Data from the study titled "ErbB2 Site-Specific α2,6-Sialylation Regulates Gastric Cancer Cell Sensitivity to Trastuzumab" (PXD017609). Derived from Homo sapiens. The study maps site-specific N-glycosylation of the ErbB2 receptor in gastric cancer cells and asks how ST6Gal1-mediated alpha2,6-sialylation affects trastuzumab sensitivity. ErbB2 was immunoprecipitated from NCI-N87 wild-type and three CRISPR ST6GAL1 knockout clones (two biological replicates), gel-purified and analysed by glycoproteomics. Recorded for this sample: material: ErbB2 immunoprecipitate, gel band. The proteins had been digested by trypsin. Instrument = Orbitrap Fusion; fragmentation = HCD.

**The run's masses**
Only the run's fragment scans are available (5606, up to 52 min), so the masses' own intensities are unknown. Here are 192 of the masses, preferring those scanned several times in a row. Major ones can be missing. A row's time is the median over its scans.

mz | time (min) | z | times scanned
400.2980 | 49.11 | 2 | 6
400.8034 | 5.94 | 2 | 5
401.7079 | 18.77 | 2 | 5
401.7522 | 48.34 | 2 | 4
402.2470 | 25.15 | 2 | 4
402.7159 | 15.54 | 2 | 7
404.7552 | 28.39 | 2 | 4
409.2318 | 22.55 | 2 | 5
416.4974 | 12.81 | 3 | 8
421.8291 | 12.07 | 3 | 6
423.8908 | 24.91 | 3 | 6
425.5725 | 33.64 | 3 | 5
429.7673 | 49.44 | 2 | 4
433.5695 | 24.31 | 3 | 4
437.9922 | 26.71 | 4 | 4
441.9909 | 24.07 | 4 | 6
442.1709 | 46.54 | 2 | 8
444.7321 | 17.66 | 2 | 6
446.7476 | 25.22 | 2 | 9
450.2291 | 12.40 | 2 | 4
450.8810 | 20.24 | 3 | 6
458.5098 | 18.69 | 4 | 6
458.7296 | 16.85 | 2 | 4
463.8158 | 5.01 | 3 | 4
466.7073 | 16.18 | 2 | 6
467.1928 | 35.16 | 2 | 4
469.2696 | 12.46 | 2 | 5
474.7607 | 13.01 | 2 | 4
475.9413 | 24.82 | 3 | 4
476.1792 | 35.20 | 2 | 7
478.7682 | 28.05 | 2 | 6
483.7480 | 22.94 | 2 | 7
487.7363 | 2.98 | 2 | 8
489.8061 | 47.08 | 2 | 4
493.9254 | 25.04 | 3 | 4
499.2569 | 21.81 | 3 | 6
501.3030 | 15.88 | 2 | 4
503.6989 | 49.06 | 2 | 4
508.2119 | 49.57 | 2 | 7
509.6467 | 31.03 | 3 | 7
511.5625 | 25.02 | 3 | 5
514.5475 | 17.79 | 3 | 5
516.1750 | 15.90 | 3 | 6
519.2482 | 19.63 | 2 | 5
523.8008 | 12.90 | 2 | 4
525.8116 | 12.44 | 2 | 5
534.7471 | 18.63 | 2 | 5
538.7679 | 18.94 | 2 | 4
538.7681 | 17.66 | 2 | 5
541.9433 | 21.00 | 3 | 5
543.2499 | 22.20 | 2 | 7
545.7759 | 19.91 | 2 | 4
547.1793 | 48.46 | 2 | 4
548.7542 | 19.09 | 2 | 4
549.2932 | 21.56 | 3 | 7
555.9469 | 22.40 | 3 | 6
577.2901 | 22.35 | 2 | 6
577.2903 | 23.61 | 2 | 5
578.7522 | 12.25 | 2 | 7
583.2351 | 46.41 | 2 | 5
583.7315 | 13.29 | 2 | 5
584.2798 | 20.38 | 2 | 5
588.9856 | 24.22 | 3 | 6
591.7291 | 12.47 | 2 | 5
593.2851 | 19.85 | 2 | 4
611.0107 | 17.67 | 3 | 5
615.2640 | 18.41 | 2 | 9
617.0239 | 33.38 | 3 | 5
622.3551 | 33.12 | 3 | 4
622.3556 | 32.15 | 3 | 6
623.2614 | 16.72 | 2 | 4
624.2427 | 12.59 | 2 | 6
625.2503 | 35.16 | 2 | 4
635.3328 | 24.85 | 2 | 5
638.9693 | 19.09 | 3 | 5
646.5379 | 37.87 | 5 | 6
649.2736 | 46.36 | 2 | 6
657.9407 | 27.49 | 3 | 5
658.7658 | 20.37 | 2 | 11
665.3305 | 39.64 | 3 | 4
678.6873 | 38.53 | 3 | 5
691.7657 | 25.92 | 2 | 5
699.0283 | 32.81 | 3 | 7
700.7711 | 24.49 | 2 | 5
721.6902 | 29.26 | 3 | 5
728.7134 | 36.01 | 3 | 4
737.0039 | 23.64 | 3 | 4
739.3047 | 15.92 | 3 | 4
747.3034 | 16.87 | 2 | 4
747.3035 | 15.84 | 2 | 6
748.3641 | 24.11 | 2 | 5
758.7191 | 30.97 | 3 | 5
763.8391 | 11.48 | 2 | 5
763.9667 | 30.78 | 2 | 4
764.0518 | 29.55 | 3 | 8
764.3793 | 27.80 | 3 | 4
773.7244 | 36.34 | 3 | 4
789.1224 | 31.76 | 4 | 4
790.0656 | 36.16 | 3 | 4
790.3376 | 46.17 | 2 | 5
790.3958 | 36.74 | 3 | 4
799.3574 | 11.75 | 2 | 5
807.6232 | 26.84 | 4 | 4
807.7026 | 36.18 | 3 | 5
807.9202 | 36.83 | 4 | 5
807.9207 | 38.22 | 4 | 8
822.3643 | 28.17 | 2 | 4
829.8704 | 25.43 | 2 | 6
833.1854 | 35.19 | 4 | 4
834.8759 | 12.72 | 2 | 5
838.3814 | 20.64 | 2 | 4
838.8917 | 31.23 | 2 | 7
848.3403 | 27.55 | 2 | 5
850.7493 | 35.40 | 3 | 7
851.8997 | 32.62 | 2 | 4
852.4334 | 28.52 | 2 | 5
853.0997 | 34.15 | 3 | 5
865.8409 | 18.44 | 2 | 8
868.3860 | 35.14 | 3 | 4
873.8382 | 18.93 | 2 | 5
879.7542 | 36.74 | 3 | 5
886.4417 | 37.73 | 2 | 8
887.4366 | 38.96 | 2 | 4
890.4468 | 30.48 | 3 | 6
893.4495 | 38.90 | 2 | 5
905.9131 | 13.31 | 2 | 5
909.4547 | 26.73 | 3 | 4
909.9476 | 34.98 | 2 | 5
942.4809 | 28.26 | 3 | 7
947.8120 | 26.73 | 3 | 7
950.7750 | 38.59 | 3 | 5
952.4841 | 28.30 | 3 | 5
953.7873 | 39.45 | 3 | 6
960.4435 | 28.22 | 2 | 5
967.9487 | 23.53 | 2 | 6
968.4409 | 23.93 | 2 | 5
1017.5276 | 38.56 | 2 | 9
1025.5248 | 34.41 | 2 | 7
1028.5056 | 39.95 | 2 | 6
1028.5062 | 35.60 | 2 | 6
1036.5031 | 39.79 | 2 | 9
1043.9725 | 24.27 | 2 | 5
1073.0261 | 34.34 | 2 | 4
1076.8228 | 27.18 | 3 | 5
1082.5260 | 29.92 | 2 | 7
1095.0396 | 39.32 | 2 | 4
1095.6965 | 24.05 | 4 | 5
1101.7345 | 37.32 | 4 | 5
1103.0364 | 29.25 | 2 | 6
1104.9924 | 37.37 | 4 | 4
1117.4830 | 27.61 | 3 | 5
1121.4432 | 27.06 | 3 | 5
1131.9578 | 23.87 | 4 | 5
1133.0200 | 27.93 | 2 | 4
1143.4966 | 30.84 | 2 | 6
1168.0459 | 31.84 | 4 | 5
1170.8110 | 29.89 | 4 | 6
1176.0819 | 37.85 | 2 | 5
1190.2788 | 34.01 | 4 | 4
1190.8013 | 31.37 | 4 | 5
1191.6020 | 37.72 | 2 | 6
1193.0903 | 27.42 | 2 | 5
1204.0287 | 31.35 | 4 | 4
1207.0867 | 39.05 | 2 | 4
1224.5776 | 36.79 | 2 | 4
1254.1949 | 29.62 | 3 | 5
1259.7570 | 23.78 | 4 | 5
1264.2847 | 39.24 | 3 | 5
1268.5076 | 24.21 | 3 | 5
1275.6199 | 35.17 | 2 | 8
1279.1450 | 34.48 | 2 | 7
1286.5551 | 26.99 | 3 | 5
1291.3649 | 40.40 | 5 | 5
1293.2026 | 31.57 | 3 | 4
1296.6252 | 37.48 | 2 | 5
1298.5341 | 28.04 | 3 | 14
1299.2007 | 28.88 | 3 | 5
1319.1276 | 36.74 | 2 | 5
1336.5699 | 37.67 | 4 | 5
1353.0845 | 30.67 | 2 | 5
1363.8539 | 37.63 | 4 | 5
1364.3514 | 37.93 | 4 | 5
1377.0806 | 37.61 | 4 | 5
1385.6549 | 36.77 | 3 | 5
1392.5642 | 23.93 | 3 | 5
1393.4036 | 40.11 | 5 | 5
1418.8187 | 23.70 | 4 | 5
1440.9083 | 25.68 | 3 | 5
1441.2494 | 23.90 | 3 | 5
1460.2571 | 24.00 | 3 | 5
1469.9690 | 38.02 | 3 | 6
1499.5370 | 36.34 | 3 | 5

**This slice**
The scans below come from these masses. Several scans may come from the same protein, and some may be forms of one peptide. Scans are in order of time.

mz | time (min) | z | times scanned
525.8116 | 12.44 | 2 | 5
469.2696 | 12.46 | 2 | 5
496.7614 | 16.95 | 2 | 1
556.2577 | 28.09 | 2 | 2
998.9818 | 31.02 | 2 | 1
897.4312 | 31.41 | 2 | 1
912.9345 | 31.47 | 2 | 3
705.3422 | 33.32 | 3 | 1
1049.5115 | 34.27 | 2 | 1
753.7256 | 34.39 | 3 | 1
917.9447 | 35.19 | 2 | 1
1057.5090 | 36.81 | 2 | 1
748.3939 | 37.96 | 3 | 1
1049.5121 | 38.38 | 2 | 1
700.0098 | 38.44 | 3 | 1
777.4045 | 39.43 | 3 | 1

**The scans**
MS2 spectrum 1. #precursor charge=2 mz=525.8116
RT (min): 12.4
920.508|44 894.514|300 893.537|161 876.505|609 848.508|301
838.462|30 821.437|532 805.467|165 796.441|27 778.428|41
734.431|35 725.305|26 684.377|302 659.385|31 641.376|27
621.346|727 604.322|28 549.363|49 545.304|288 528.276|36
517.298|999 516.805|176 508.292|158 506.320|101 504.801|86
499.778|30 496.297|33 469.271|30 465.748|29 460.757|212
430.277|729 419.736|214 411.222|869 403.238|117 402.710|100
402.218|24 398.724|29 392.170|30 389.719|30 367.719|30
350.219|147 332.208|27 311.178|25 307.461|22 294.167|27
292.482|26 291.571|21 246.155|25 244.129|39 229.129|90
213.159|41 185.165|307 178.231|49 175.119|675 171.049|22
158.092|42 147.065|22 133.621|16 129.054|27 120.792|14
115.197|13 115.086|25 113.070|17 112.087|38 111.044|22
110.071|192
Sequence: LVHRDLAAR
Confidence: secure
Source protein: Receptor tyrosine-protein kinase erbB-2 (ERBB2, P04626) (or a close relative)
Annotation: 175.12 = y1; 246.16 = y2; 430.28 = y4; 545.30 = y5; 838.46 = y7; 419.74 = y7++; 469.27 = y8++; 213.16 = b2; 350.22 = b3; 506.32 = b4; 621.35 = b5; 311.18 = b5++; 734.43 = b6; 367.72 = b6++; 805.47 = b7; 403.24 = b7++; 876.51 = b8; 158.09 = y1-NH3; 229.13 = y2-NH3; 528.28 = y5-NH3; 684.38 = y6-NH3; 821.44 = y7-NH3; 411.22 = y7-NH3++; 920.51 = y8-NH3; 460.76 = y8-NH3++; 332.21 = b3-H2O; 604.32 = b5-NH3; 185.17 = a2; 848.51 = a8; 516.81 = prec-H2O++; 517.30 = prec-NH3++; 294.17 = internal HR; 110.07 = immonium H; 112.09 = immonium R-NH3

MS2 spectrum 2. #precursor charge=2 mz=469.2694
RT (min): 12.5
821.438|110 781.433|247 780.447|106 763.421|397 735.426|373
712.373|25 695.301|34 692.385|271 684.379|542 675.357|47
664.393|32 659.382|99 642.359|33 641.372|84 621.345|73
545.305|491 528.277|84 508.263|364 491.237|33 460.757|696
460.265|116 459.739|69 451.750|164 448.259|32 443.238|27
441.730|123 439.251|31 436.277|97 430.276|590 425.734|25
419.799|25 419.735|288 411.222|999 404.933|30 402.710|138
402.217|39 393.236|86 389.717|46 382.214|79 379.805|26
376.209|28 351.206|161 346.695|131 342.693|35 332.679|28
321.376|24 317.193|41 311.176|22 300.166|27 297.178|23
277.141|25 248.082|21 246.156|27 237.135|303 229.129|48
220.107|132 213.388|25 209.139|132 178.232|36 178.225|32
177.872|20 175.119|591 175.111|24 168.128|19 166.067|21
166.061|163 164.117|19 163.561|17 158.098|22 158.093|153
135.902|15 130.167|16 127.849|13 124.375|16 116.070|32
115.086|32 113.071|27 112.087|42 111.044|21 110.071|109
Against scan 1, the neutral mass is about 113.08 Da lighter. Recurring here: scan 1's y1, y2, y4, y5 and y7++. Shifted by that mass, divided by the ion's charge: scan 1's b3 to 237.14 (b2 here), b4 to 393.24 (b3 here), b5 to 508.26 (b4 here), b6 to 621.35 (b5 here), b6++ to 311.18 (b5++ here).
Sequence: VHRDLAAR
Confidence: secure
Source protein: Receptor tyrosine-protein kinase erbB-2 (ERBB2, P04626) (or a close relative)
Annotation: 175.12 = y1; 246.16 = y2; 317.19 = y3; 430.28 = y4; 545.31 = y5; 351.21 = y6++; 419.74 = y7++; 237.14 = b2; 393.24 = b3; 508.26 = b4; 621.35 = b5; 311.18 = b5++; 692.39 = b6; 346.70 = b6++; 763.42 = b7; 382.21 = b7++; 158.09 = y1-NH3; 229.13 = y2-NH3; 300.17 = y3-NH3; 528.28 = y5-NH3; 684.38 = y6-NH3; 342.69 = y6-NH3++; 821.44 = y7-NH3; 411.22 = y7-NH3++; 376.21 = b3-NH3; 491.24 = b4-NH3; 675.36 = b6-NH3; 209.14 = a2; 664.39 = a6; 735.43 = a7; 460.27 = prec-H2O++; 460.76 = prec-NH3++; 110.07 = immonium H; 112.09 = immonium R-NH3

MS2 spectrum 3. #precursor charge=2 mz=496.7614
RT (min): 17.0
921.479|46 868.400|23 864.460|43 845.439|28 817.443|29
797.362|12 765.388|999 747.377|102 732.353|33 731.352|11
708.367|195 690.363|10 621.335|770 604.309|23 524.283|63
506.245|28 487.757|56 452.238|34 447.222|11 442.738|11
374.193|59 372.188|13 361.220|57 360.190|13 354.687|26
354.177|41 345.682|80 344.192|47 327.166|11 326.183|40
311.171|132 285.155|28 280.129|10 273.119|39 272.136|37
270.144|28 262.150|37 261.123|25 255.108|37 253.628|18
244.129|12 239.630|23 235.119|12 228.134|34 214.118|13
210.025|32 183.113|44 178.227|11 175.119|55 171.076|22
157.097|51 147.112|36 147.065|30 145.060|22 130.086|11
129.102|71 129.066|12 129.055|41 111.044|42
Sequence: AGVGSPYVSR
Confidence: secure
Source protein: Receptor tyrosine-protein kinase erbB-2 (ERBB2, P04626)
Annotation: 175.12 = y1; 262.15 = y2; 361.22 = y3; 524.28 = y4; 621.34 = y5; 311.17 = y5++; 708.37 = y6; 354.69 = y6++; 765.39 = y7; 864.46 = y8; 921.48 = y9; 129.07 = b2; 228.13 = b3; 285.16 = b4; 372.19 = b5; 344.19 = y3-NH3; 604.31 = y5-NH3; 690.36 = y6-H2O; 345.68 = y6-H2O++; 747.38 = y7-H2O; 374.19 = y7-H2O++; 452.24 = y9-H2O++; 354.18 = b5-H2O; 487.76 = prec-H2O++; 129.10 = internal GV-CO; 145.06 = internal GS; 157.10 = internal GV; 214.12 = internal GVG; 244.13 = internal VGS; 261.12 = internal PY; 360.19 = internal PYV; 447.22 = internal SPYV

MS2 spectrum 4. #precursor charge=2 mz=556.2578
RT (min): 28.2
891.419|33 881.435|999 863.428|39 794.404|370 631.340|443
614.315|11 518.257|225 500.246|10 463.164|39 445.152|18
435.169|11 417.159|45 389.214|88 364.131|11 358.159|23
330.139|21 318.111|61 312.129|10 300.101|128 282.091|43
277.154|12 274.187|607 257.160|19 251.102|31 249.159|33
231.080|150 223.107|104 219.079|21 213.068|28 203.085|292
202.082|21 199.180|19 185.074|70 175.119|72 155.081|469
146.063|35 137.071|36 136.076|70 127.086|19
Sequence: (+26)-GM(ox)SYLEDVR
Confidence: probable
Source protein: Receptor tyrosine-protein kinase erbB-2 (ERBB2, P04626)
Annotation: 175.12 = y1; 274.19 = y2; 389.21 = y3; 518.26 = y4; 631.34 = y5; 794.40 = y6; 881.44 = y7; 231.08 = b2; 318.11 = b3; 257.16 = y2-NH3; 500.25 = y4-H2O; 614.32 = y5-NH3; 863.43 = y7-H2O; 213.07 = b2-H2O; 300.10 = b3-H2O; 463.16 = b4-H2O; 203.09 = a2; 223.11 = internal SY-CO; 249.16 = internal YL-CO; 251.10 = internal SY; 277.15 = internal YL; 358.16 = internal LED; 136.08 = immonium Y

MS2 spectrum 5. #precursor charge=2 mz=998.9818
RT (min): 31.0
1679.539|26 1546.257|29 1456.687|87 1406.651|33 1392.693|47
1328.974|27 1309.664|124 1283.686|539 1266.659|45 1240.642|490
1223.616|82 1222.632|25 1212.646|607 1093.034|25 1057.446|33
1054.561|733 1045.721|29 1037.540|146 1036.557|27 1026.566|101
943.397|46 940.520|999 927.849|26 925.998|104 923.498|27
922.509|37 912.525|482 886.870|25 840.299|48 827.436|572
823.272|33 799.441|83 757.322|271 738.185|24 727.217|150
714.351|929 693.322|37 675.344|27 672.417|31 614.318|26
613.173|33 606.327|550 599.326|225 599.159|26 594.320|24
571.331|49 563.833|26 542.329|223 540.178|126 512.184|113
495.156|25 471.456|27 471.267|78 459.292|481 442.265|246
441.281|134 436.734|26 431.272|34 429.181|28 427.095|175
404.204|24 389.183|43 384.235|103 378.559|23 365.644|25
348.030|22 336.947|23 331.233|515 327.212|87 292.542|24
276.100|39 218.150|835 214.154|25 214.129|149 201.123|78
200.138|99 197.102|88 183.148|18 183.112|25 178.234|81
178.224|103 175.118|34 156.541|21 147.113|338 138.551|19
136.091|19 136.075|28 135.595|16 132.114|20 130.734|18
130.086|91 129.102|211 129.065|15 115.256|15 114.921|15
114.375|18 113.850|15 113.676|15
Sequence: GRLGSQDLLNWC(triox)M(ox)QIAK
Confidence: probable
Source protein: Receptor tyrosine-protein kinase erbB-2 (ERBB2, P04626)
Annotation: 147.11 = y1; 218.15 = y2; 331.23 = y3; 459.29 = y4; 606.33 = y5; 757.32 = y6; 943.40 = y7; 1057.45 = y8; 214.13 = b2; 327.21 = b3; 384.24 = b4; 471.27 = b5; 599.33 = b6; 714.35 = b7; 827.44 = b8; 940.52 = b9; 1054.56 = b10; 1240.64 = b11; 129.10 = y1-H2O; 130.09 = y1-NH3; 200.14 = y2-H2O; 201.12 = y2-NH3; 441.28 = y4-H2O; 442.27 = y4-NH3; 542.33 = y5-CH4SO; 693.32 = y6-CH4SO; 197.10 = b2-NH3; 922.51 = b9-H2O; 923.50 = b9-NH3; 1036.56 = b10-H2O; 1037.54 = b10-NH3; 1222.63 = b11-H2O; 1223.62 = b11-NH3; 571.33 = a6; 799.44 = a8; 912.53 = a9; 1026.57 = a10; 1212.65 = a11; 276.10 = internal M(ox)Q; 389.18 = internal M(ox)QI; 427.10 = internal C(triox)M(ox)Q; 540.18 = internal C(triox)M(ox)QI; 599.16 = internal NWC(triox)M(ox); 613.17 = internal WC(triox)M(ox)Q

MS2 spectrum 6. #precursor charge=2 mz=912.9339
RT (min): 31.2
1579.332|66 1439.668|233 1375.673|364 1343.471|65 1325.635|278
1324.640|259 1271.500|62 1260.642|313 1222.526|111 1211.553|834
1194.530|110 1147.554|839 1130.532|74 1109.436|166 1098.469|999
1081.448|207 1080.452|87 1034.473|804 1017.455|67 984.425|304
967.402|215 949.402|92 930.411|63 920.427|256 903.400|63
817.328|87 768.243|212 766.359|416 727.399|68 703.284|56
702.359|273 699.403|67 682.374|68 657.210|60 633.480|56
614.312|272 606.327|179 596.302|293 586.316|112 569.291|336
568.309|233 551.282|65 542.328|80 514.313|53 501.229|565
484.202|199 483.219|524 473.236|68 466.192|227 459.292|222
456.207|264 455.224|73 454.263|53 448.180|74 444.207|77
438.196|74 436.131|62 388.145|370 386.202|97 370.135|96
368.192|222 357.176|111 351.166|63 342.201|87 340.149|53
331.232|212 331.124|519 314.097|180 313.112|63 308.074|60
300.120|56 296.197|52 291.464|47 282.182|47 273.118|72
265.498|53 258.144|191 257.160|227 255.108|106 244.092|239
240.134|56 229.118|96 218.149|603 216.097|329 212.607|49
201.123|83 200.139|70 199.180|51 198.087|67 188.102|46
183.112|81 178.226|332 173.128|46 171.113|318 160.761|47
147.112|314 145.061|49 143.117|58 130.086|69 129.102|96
Compared with scan 5, this peptide measures about 172.10 Da lighter. Shared peaks include scan 5's y1, y2, y3, y4 and y5.
Sequence: LGSQDLLNW(diox)C(cam)M(ox)QIAK
Confidence: probable
Source protein: Receptor tyrosine-protein kinase erbB-2 (ERBB2, P04626)
Annotation: 147.11 = y1; 218.15 = y2; 331.23 = y3; 459.29 = y4; 606.33 = y5; 766.36 = y6; 984.43 = y7; 1098.47 = y8; 1211.55 = y9; 1324.64 = y10; 1439.67 = y11; 171.11 = b2; 258.14 = b3; 386.20 = b4; 501.23 = b5; 614.31 = b6; 727.40 = b7; 129.10 = y1-H2O; 130.09 = y1-NH3; 200.14 = y2-H2O; 201.12 = y2-NH3; 542.33 = y5-CH4SO; 702.36 = y6-CH4SO; 920.43 = y7-CH4SO; 967.40 = y7-NH3; 1034.47 = y8-CH4SO; 1081.45 = y8-NH3; 1147.55 = y9-CH4SO; 1194.53 = y9-NH3; 1260.64 = y10-CH4SO; 1375.67 = y11-CH4SO; 240.13 = b3-H2O; 368.19 = b4-H2O; 483.22 = b5-H2O; 484.20 = b5-NH3; 596.30 = b6-H2O; 143.12 = a2; 473.24 = a5; 586.32 = a6; 699.40 = a7; 145.06 = internal GS; 188.10 = internal SQ-CO; 198.09 = internal SQ-H2O; 216.10 = internal SQ; 229.12 = internal DL; 244.09 = internal QD; 255.11 = internal GSQ-H2O; 273.12 = internal GSQ; 308.07 = internal C(cam)M(ox); 313.11 = internal SQD-H2O; 331.12 = internal SQD; 342.20 = internal DLL; 357.18 = internal QDL; 388.15 = internal GSQD; 436.13 = internal C(cam)M(ox)Q; 444.21 = internal SQDL; 1325.64 = y10 isotope

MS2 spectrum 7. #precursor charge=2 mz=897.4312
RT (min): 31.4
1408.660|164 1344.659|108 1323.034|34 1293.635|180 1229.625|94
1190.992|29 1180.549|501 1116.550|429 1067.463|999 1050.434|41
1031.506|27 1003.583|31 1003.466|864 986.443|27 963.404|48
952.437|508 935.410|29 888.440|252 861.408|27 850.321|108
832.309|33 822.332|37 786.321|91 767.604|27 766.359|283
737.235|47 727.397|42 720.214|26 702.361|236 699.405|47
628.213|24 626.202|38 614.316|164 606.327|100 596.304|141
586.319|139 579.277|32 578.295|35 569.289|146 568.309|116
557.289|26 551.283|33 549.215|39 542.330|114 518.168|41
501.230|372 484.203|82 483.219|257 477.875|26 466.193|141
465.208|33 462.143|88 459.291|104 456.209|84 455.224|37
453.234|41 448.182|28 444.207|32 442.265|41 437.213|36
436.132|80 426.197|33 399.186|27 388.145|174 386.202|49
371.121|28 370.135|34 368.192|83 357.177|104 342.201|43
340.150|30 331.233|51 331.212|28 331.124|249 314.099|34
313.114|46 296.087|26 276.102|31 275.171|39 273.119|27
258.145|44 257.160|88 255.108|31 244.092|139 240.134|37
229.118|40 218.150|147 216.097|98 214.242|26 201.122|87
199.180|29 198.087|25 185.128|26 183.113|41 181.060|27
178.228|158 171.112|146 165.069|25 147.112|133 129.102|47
Against scan 6, this peptide measures about 31.01 Da lighter. The peaks in common include scan 6's b6, b7, y1, y2, y3, y4, y5 and y6. Shifted by that mass: scan 6's y8 to 1067.46, y9 to 1180.55, y10 to 1293.64, y11 to 1408.66.
Sequence: LGSQDLLN(deam)WC(cam)M(ox)QIAK
Confidence: secure
Source protein: Receptor tyrosine-protein kinase erbB-2 (ERBB2, P04626)
Annotation: 147.11 = y1; 218.15 = y2; 331.23 = y3; 459.29 = y4; 606.33 = y5; 766.36 = y6; 952.44 = y7; 1067.46 = y8; 1180.55 = y9; 1293.64 = y10; 1408.66 = y11; 171.11 = b2; 258.15 = b3; 386.20 = b4; 501.23 = b5; 614.32 = b6; 727.40 = b7; 129.10 = y1-H2O; 201.12 = y2-NH3; 442.27 = y4-NH3; 542.33 = y5-CH4SO; 702.36 = y6-CH4SO; 888.44 = y7-CH4SO; 935.41 = y7-NH3; 1003.47 = y8-CH4SO; 1050.43 = y8-NH3; 1116.55 = y9-CH4SO; 1229.63 = y10-CH4SO; 1344.66 = y11-CH4SO; 240.13 = b3-H2O; 368.19 = b4-H2O; 483.22 = b5-H2O; 484.20 = b5-NH3; 596.30 = b6-H2O; 586.32 = a6; 699.41 = a7; 185.13 = internal IA; 198.09 = internal SQ-H2O; 216.10 = internal SQ; 229.12 = internal DL; 244.09 = internal QD; 255.11 = internal GSQ-H2O; 273.12 = internal GSQ; 276.10 = internal M(ox)Q; 313.11 = internal SQD-H2O; 331.12 = internal SQD; 342.20 = internal DLL; 357.18 = internal QDL; 388.15 = internal GSQD; 436.13 = internal C(cam)M(ox)Q; 444.21 = internal SQDL; 462.14 = internal N(deam)WC(cam); 549.22 = internal C(cam)M(ox)QI

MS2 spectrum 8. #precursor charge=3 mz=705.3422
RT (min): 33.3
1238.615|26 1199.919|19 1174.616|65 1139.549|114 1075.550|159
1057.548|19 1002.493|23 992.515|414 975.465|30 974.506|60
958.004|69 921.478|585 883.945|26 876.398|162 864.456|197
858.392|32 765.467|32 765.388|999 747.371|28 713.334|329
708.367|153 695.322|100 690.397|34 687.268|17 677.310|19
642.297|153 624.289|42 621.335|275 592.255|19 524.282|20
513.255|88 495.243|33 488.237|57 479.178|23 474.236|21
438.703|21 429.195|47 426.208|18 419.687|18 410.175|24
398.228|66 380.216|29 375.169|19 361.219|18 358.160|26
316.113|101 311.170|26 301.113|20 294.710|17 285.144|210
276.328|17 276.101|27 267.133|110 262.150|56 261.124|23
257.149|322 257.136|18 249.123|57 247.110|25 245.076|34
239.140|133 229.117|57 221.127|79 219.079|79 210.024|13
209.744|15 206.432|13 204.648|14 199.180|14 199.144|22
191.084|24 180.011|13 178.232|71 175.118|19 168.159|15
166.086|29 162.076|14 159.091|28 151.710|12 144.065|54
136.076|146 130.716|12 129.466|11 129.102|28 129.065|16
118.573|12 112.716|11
Relative to scan 3, the neutral mass is about 1121.50 Da heavier. The peaks in common include scan 3's y3, y4, y5, y5++, y6, y7, y8 and y9.
Sequence: (ac)-EILDEAYVM(ox)AGVGSPYVSR
Confidence: favoured
Source protein: Receptor tyrosine-protein kinase erbB-2 (ERBB2, P04626), if the peptide is right
Annotation: 175.12 = y1; 262.15 = y2; 361.22 = y3; 524.28 = y4; 621.34 = y5; 311.17 = y5++; 708.37 = y6; 765.39 = y7; 864.46 = y8; 921.48 = y9; 992.52 = y10; 1139.55 = y11; 1238.62 = y12; 285.14 = b2; 398.23 = b3; 513.26 = b4; 642.30 = b5; 713.33 = b6; 876.40 = b7; 975.47 = b8; 747.37 = y7-H2O; 974.51 = y10-H2O; 1075.55 = y11-CH4SO; 1174.62 = y12-CH4SO; 267.13 = b2-H2O; 380.22 = b3-H2O; 495.24 = b4-H2O; 624.29 = b5-H2O; 695.32 = b6-H2O; 858.39 = b7-H2O; 144.07 = a1; 257.15 = a2; 129.07 = internal AG; 191.08 = internal M(ox)A-CO; 219.08 = internal M(ox)A; 229.12 = internal LD; 245.08 = internal DE; 247.11 = internal VM(ox); 261.12 = internal PY; 276.10 = internal M(ox)AG; 316.11 = internal DEA; 358.16 = internal LDE; 375.17 = internal VM(ox)AG; 410.18 = internal YVM(ox); 429.20 = internal LDEA; 479.18 = internal DEAY; 136.08 = immonium Y

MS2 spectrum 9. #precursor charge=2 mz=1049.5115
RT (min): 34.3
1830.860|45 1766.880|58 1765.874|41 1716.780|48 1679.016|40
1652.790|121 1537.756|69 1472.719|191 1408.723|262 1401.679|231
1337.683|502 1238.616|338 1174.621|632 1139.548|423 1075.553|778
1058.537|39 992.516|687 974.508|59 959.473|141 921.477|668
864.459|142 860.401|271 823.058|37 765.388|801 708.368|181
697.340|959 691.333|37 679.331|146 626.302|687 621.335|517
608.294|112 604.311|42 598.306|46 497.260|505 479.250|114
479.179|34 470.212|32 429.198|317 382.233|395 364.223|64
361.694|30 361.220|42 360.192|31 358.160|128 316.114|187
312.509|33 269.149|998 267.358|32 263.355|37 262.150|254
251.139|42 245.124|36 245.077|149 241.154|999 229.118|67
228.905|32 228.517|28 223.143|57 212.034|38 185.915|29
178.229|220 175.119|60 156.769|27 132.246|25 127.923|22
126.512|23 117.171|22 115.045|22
Relative to scan 3, the neutral mass is about 1105.50 Da heavier. Shared peaks include that scan's y1, y2, y3, y5, y6, y7, y8 and y9.
Sequence: (+26)-EILDEAYVM(ox)AGVGSPYVSR
Confidence: probable
Source protein: Receptor tyrosine-protein kinase erbB-2 (ERBB2, P04626)
Annotation: 175.12 = y1; 262.15 = y2; 361.22 = y3; 621.34 = y5; 708.37 = y6; 765.39 = y7; 864.46 = y8; 921.48 = y9; 992.52 = y10; 1139.55 = y11; 1238.62 = y12; 1401.68 = y13; 1472.72 = y14; 1716.78 = y16; 269.15 = b2; 382.23 = b3; 497.26 = b4; 626.30 = b5; 697.34 = b6; 860.40 = b7; 959.47 = b8; 245.12 = y2-NH3; 604.31 = y5-NH3; 691.33 = y6-NH3; 974.51 = y10-H2O; 1075.55 = y11-CH4SO; 1174.62 = y12-CH4SO; 1337.68 = y13-CH4SO; 1408.72 = y14-CH4SO; 1537.76 = y15-CH4SO; 1652.79 = y16-CH4SO; 1765.87 = y17-CH4SO; 251.14 = b2-H2O; 364.22 = b3-H2O; 479.25 = b4-H2O; 608.29 = b5-H2O; 679.33 = b6-H2O; 241.15 = a2; 598.31 = a5; 229.12 = internal LD; 245.08 = internal DE; 316.11 = internal DEA; 358.16 = internal LDE; 360.19 = internal PYV; 429.20 = internal LDEA; 479.18 = internal DEAY; 1766.88 = y17-CH4SO isotope

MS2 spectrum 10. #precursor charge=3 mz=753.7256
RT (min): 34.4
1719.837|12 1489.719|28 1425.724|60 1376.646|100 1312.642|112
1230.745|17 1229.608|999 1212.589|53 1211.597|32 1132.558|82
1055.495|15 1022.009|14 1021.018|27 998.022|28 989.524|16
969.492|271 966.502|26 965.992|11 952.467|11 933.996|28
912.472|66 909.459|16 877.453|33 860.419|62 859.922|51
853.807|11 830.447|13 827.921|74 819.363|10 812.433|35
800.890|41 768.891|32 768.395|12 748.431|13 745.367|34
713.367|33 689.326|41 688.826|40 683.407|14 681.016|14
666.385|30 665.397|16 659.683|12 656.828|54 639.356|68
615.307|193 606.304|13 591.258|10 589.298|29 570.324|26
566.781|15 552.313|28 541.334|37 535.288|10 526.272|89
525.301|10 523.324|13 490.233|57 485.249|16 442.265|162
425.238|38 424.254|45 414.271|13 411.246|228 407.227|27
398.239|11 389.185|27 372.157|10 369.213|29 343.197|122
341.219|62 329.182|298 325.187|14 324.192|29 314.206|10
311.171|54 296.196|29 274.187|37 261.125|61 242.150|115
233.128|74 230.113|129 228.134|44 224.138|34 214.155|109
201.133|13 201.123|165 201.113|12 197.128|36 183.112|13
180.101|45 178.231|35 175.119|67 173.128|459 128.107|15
Sequence: TVQLVTQLM(ox)PYGC(cam)LLDHVR
Confidence: secure
Source protein: Receptor tyrosine-protein kinase erbB-2 (ERBB2, P04626)
Annotation: 175.12 = y1; 274.19 = y2; 411.25 = y3; 526.27 = y4; 639.36 = y5; 912.47 = y7; 969.49 = y8; 485.25 = y8++; 1132.56 = y9; 566.78 = y9++; 1229.61 = y10; 615.31 = y10++; 1376.65 = y11; 688.83 = y11++; 1489.72 = y12; 745.37 = y12++; 859.92 = y14++; 909.46 = y15++; 965.99 = y16++; 201.12 = b2; 329.18 = b3; 442.27 = b4; 541.33 = b5; 952.47 = y8-NH3; 1211.60 = y10-H2O; 1212.59 = y10-NH3; 606.30 = y10-H2O++; 1312.64 = y11-CH4SO; 656.83 = y11-CH4SO++; 1425.72 = y12-CH4SO; 713.37 = y12-CH4SO++; 800.89 = y13-NH3++; 827.92 = y14-CH4SO++; 877.45 = y15-CH4SO++; 934.00 = y16-CH4SO++; 1021.02 = y17-H2O++; 183.11 = b2-H2O; 311.17 = b3-H2O; 424.25 = b4-H2O; 425.24 = b4-NH3; 523.32 = b5-H2O; 173.13 = a2; 414.27 = a4; 214.16 = internal QL-CO; 228.13 = internal VQ; 230.11 = internal TQ; 242.15 = internal QL; 261.13 = internal LM(ox); 296.20 = internal LVT-H2O; 314.21 = internal LVT; 325.19 = internal TQL-H2O; 341.22 = internal VQL; 343.20 = internal TQL; 389.19 = internal QLM(ox); 490.23 = internal TQLM(ox); 591.26 = internal PYGC(cam)L; 689.33 = y11++ isotope; 860.42 = y14++ isotope

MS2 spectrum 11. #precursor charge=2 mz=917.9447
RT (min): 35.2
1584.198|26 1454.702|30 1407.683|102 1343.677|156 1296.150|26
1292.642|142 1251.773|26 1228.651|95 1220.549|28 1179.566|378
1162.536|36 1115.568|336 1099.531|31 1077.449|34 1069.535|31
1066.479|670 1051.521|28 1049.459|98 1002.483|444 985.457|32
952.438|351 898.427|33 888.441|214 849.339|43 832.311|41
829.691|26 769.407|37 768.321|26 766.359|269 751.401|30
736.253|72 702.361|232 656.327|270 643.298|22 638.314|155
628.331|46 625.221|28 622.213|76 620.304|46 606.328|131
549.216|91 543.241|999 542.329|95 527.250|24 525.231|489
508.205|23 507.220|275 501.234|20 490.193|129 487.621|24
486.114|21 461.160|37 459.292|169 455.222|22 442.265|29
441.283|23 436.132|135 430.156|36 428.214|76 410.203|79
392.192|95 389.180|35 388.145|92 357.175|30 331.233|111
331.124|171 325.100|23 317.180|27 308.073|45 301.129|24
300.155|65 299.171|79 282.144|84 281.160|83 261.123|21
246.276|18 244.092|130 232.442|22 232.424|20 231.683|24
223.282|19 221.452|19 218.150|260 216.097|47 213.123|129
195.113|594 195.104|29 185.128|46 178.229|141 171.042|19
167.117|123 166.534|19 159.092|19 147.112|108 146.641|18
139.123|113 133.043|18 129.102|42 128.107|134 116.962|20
Compared with scan 6, the neutral mass is about 10.02 Da heavier. Recurring here: scan 6's y1, y2, y3, y4, y5 and y6.
Sequence: (ac)-LGSQDLLNWC(cam)M(ox)QIAK
Confidence: favoured
Source protein: Receptor tyrosine-protein kinase erbB-2 (ERBB2, P04626), if the peptide is right
Annotation: 147.11 = y1; 218.15 = y2; 331.23 = y3; 459.29 = y4; 606.33 = y5; 766.36 = y6; 952.44 = y7; 1066.48 = y8; 1179.57 = y9; 1292.64 = y10; 1407.68 = y11; 213.12 = b2; 300.16 = b3; 428.21 = b4; 543.24 = b5; 656.33 = b6; 769.41 = b7; 1069.54 = b9; 129.10 = y1-H2O; 441.28 = y4-H2O; 442.27 = y4-NH3; 542.33 = y5-CH4SO; 702.36 = y6-CH4SO; 888.44 = y7-CH4SO; 1002.48 = y8-CH4SO; 1049.46 = y8-NH3; 1115.57 = y9-CH4SO; 1162.54 = y9-NH3; 1228.65 = y10-CH4SO; 1343.68 = y11-CH4SO; 195.11 = b2-H2O; 282.14 = b3-H2O; 410.20 = b4-H2O; 525.23 = b5-H2O; 638.31 = b6-H2O; 751.40 = b7-H2O; 1051.52 = b9-H2O; 128.11 = a1; 185.13 = a2; 628.33 = a6; 216.10 = internal SQ; 244.09 = internal QD; 301.13 = internal NW; 308.07 = internal C(cam)M(ox); 331.12 = internal SQD; 357.18 = internal QDL; 388.15 = internal GSQD; 436.13 = internal C(cam)M(ox)Q; 461.16 = internal NWC(cam); 549.22 = internal C(cam)M(ox)QI; 622.21 = internal WC(cam)M(ox)Q; 133.04 = immonium C(cam); 159.09 = immonium W

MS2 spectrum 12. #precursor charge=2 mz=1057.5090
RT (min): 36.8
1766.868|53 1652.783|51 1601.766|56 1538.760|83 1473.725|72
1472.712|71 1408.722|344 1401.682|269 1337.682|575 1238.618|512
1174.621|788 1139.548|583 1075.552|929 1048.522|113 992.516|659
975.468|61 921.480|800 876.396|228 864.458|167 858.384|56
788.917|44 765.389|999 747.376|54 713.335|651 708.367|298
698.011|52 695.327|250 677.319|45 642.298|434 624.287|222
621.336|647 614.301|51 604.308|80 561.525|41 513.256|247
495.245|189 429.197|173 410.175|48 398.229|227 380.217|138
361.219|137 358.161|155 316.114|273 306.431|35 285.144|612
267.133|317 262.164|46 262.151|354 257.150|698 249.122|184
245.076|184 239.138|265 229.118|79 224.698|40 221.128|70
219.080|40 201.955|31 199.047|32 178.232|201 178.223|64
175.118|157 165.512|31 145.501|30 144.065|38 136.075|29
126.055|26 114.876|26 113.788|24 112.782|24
Against scan 9, the neutral mass is about 15.99 Da heavier. Recurring here: scan 9's y7, y8, y9, y10, y11, y12, y13 and y14. Moved by the same mass: scan 9's b2 to 285.14, b3 to 398.23, b4 to 513.26, b5 to 642.30, b6 to 713.34.
Sequence: (ac)-EILDEAYVM(ox)AGVGSPYVSR
Confidence: favoured
Source protein: Receptor tyrosine-protein kinase erbB-2 (ERBB2, P04626), if the peptide is right
Annotation: 175.12 = y1; 262.15 = y2; 361.22 = y3; 621.34 = y5; 708.37 = y6; 765.39 = y7; 864.46 = y8; 921.48 = y9; 992.52 = y10; 1139.55 = y11; 1238.62 = y12; 1401.68 = y13; 1472.71 = y14; 1601.77 = y15; 285.14 = b2; 398.23 = b3; 513.26 = b4; 642.30 = b5; 713.34 = b6; 876.40 = b7; 975.47 = b8; 604.31 = y5-NH3; 747.38 = y7-H2O; 1075.55 = y11-CH4SO; 1174.62 = y12-CH4SO; 1337.68 = y13-CH4SO; 1408.72 = y14-CH4SO; 1652.78 = y16-CH4SO; 267.13 = b2-H2O; 380.22 = b3-H2O; 495.25 = b4-H2O; 624.29 = b5-H2O; 695.33 = b6-H2O; 858.38 = b7-H2O; 144.07 = a1; 257.15 = a2; 614.30 = a5; 219.08 = internal M(ox)A; 229.12 = internal LD; 245.08 = internal DE; 316.11 = internal DEA; 358.16 = internal LDE; 410.18 = internal YVM(ox); 429.20 = internal LDEA; 136.08 = immonium Y; 1473.73 = y14 isotope

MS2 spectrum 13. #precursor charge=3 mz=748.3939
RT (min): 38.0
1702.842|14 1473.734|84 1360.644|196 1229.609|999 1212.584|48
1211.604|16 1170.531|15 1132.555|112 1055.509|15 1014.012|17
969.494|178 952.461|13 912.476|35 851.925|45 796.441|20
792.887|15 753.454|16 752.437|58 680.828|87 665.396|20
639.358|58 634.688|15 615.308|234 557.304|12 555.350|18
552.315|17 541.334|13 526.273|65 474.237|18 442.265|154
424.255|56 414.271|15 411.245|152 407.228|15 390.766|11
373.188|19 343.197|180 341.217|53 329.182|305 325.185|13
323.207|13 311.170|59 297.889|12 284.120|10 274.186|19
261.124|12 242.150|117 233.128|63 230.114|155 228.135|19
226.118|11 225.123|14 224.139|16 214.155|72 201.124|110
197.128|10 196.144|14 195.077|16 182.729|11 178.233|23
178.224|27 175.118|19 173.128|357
Compared with scan 10, this peptide measures about 16.00 Da lighter. The peaks in common include scan 10's y3, y4, y5, y7, y8, y9, y10 and y10++. Moved by the same mass, divided by the ion's charge: scan 10's y11 to 1360.64, y11++ to 680.83, y12 to 1473.73, y14++ to 851.93.
Sequence: TVQLVTQLMPYGC(cam)LLDHVR
Confidence: secure
Source protein: Receptor tyrosine-protein kinase erbB-2 (ERBB2, P04626)
Annotation: 175.12 = y1; 274.19 = y2; 411.25 = y3; 526.27 = y4; 639.36 = y5; 752.44 = y6; 912.48 = y7; 969.49 = y8; 1132.56 = y9; 1229.61 = y10; 615.31 = y10++; 1360.64 = y11; 680.83 = y11++; 1473.73 = y12; 1702.84 = y14; 851.93 = y14++; 201.12 = b2; 329.18 = b3; 442.27 = b4; 541.33 = b5; 952.46 = y8-NH3; 1211.60 = y10-H2O; 1212.58 = y10-NH3; 792.89 = y13-NH3++; 311.17 = b3-H2O; 424.26 = b4-H2O; 173.13 = a2; 414.27 = a4; 214.16 = internal QL-CO; 228.14 = internal VQ; 230.11 = internal TQ; 233.13 = internal PY-CO; 242.15 = internal QL; 261.12 = internal PY; 325.19 = internal TQL-H2O; 341.22 = internal VQL; 343.20 = internal TQL; 373.19 = internal QLM; 474.24 = internal TQLM

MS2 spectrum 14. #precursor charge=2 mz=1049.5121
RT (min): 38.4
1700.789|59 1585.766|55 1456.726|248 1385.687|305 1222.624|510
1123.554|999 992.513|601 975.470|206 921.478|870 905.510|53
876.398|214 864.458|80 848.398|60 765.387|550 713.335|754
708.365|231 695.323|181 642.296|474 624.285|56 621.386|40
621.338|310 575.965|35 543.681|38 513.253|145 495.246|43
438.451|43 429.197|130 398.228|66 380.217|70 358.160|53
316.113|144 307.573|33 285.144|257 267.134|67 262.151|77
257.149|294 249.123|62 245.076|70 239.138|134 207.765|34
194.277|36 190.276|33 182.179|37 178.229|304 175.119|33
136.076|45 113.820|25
Compared with scan 3, the neutral mass is about 1105.50 Da heavier. The peaks in common include that scan's y1, y2, y5, y6, y7, y8 and y9.
Sequence: (ac)-EILDEAYVMAGVGSPYVSR
Confidence: probable
Source protein: Receptor tyrosine-protein kinase erbB-2 (ERBB2, P04626)
Annotation: 175.12 = y1; 262.15 = y2; 621.34 = y5; 708.37 = y6; 765.39 = y7; 864.46 = y8; 921.48 = y9; 992.51 = y10; 1123.55 = y11; 1222.62 = y12; 1385.69 = y13; 1456.73 = y14; 1585.77 = y15; 1700.79 = y16; 285.14 = b2; 398.23 = b3; 513.25 = b4; 642.30 = b5; 713.34 = b6; 876.40 = b7; 975.47 = b8; 267.13 = b2-H2O; 380.22 = b3-H2O; 495.25 = b4-H2O; 624.29 = b5-H2O; 695.32 = b6-H2O; 257.15 = a2; 848.40 = a7; 245.08 = internal DE; 316.11 = internal DEA; 358.16 = internal LDE; 429.20 = internal LDEA; 136.08 = immonium Y

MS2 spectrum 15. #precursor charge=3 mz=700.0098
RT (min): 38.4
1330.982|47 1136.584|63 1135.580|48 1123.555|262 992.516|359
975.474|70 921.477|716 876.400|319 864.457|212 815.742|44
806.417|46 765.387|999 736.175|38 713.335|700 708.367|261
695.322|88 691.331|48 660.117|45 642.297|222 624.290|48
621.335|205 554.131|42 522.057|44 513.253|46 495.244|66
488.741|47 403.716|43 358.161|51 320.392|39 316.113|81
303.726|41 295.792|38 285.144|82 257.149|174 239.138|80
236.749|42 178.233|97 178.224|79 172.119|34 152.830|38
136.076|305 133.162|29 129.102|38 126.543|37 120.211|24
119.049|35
Same neutral mass as scan 14, in a different charge state and at about the same time. Recurring here: scan 14's b8, y5, y6, y7, y8, y9, y10 and y11.
Sequence: (ac)-EILDEAYVMAGVGSPYVSR
Confidence: probable
Source protein: Receptor tyrosine-protein kinase erbB-2 (ERBB2, P04626)
Annotation: 621.34 = y5; 708.37 = y6; 765.39 = y7; 864.46 = y8; 921.48 = y9; 992.52 = y10; 1123.56 = y11; 285.14 = b2; 513.25 = b4; 642.30 = b5; 713.34 = b6; 876.40 = b7; 975.47 = b8; 495.24 = b4-H2O; 624.29 = b5-H2O; 695.32 = b6-H2O; 257.15 = a2; 316.11 = internal DEA; 358.16 = internal LDE; 136.08 = immonium Y

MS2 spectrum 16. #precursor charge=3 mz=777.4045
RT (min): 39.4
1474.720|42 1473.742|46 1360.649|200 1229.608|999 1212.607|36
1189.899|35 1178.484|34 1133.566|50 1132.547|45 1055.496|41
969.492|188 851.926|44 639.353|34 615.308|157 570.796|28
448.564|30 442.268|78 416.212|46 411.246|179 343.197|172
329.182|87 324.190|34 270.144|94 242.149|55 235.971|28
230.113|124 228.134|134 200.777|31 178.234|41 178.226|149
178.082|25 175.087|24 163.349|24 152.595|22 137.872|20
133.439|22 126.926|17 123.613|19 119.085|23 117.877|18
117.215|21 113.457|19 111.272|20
Against scan 13, this peptide measures about 87.03 Da heavier. The peaks in common include scan 13's y5, y8, y9, y10, y10++, y11, y12 and y14++. Moved by the same mass: that scan's b3 to 416.21 (b4 here).
Sequence: STVQLVTQLMPYGC(cam)LLDHVR
Confidence: probable
Source protein: Receptor tyrosine-protein kinase erbB-2 (ERBB2, P04626)
Annotation: 411.25 = y3; 639.35 = y5; 969.49 = y8; 1132.55 = y9; 1229.61 = y10; 615.31 = y10++; 1360.65 = y11; 1473.74 = y12; 851.93 = y14++; 416.21 = b4; 270.14 = b3-H2O; 228.13 = internal VQ; 230.11 = internal TQ; 242.15 = internal QL; 329.18 = internal TVQ; 343.20 = internal TQL; 442.27 = internal TVQL

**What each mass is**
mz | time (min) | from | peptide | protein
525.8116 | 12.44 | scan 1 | LVHRDLAAR | ERBB2 (or a close relative)
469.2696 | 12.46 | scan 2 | VHRDLAAR | ERBB2 (or a close relative)
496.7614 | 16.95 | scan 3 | AGVGSPYVSR | ERBB2
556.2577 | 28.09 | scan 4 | (+26)-GM(ox)SYLEDVR | ERBB2
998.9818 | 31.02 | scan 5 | GRLGSQDLLNWC(triox)M(ox)QIAK | ERBB2
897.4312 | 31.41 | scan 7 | LGSQDLLN(deam)WC(cam)M(ox)QIAK | ERBB2
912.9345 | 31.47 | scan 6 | LGSQDLLNW(diox)C(cam)M(ox)QIAK | ERBB2
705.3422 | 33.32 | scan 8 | (ac)-EILDEAYVM(ox)AGVGSPYVSR (uncertain) | ERBB2, if the peptide is right
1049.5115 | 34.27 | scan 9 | (+26)-EILDEAYVM(ox)AGVGSPYVSR | ERBB2
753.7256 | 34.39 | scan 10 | TVQLVTQLM(ox)PYGC(cam)LLDHVR | ERBB2
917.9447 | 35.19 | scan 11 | (ac)-LGSQDLLNWC(cam)M(ox)QIAK (uncertain) | ERBB2, if the peptide is right
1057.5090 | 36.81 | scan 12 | (ac)-EILDEAYVM(ox)AGVGSPYVSR (uncertain) | ERBB2, if the peptide is right
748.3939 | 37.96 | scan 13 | TVQLVTQLMPYGC(cam)LLDHVR | ERBB2
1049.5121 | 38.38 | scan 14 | (ac)-EILDEAYVMAGVGSPYVSR | ERBB2
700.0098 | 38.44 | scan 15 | (ac)-EILDEAYVMAGVGSPYVSR | ERBB2
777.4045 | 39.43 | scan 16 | STVQLVTQLMPYGC(cam)LLDHVR | ERBB2

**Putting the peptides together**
- Scans 1, 2, 3, 4, 5, 6, 7, 9, 10, 13, 14, 15 and 16: 9 peptides of Receptor tyrosine-protein kinase erbB-2 (ERBB2, P04626). These scans cover residues 766-784, 792-811 and 815-849 of its 1255 residues. 2 of the peptides could also come from a close relative. Scans 8, 11 and 12 may belong here too.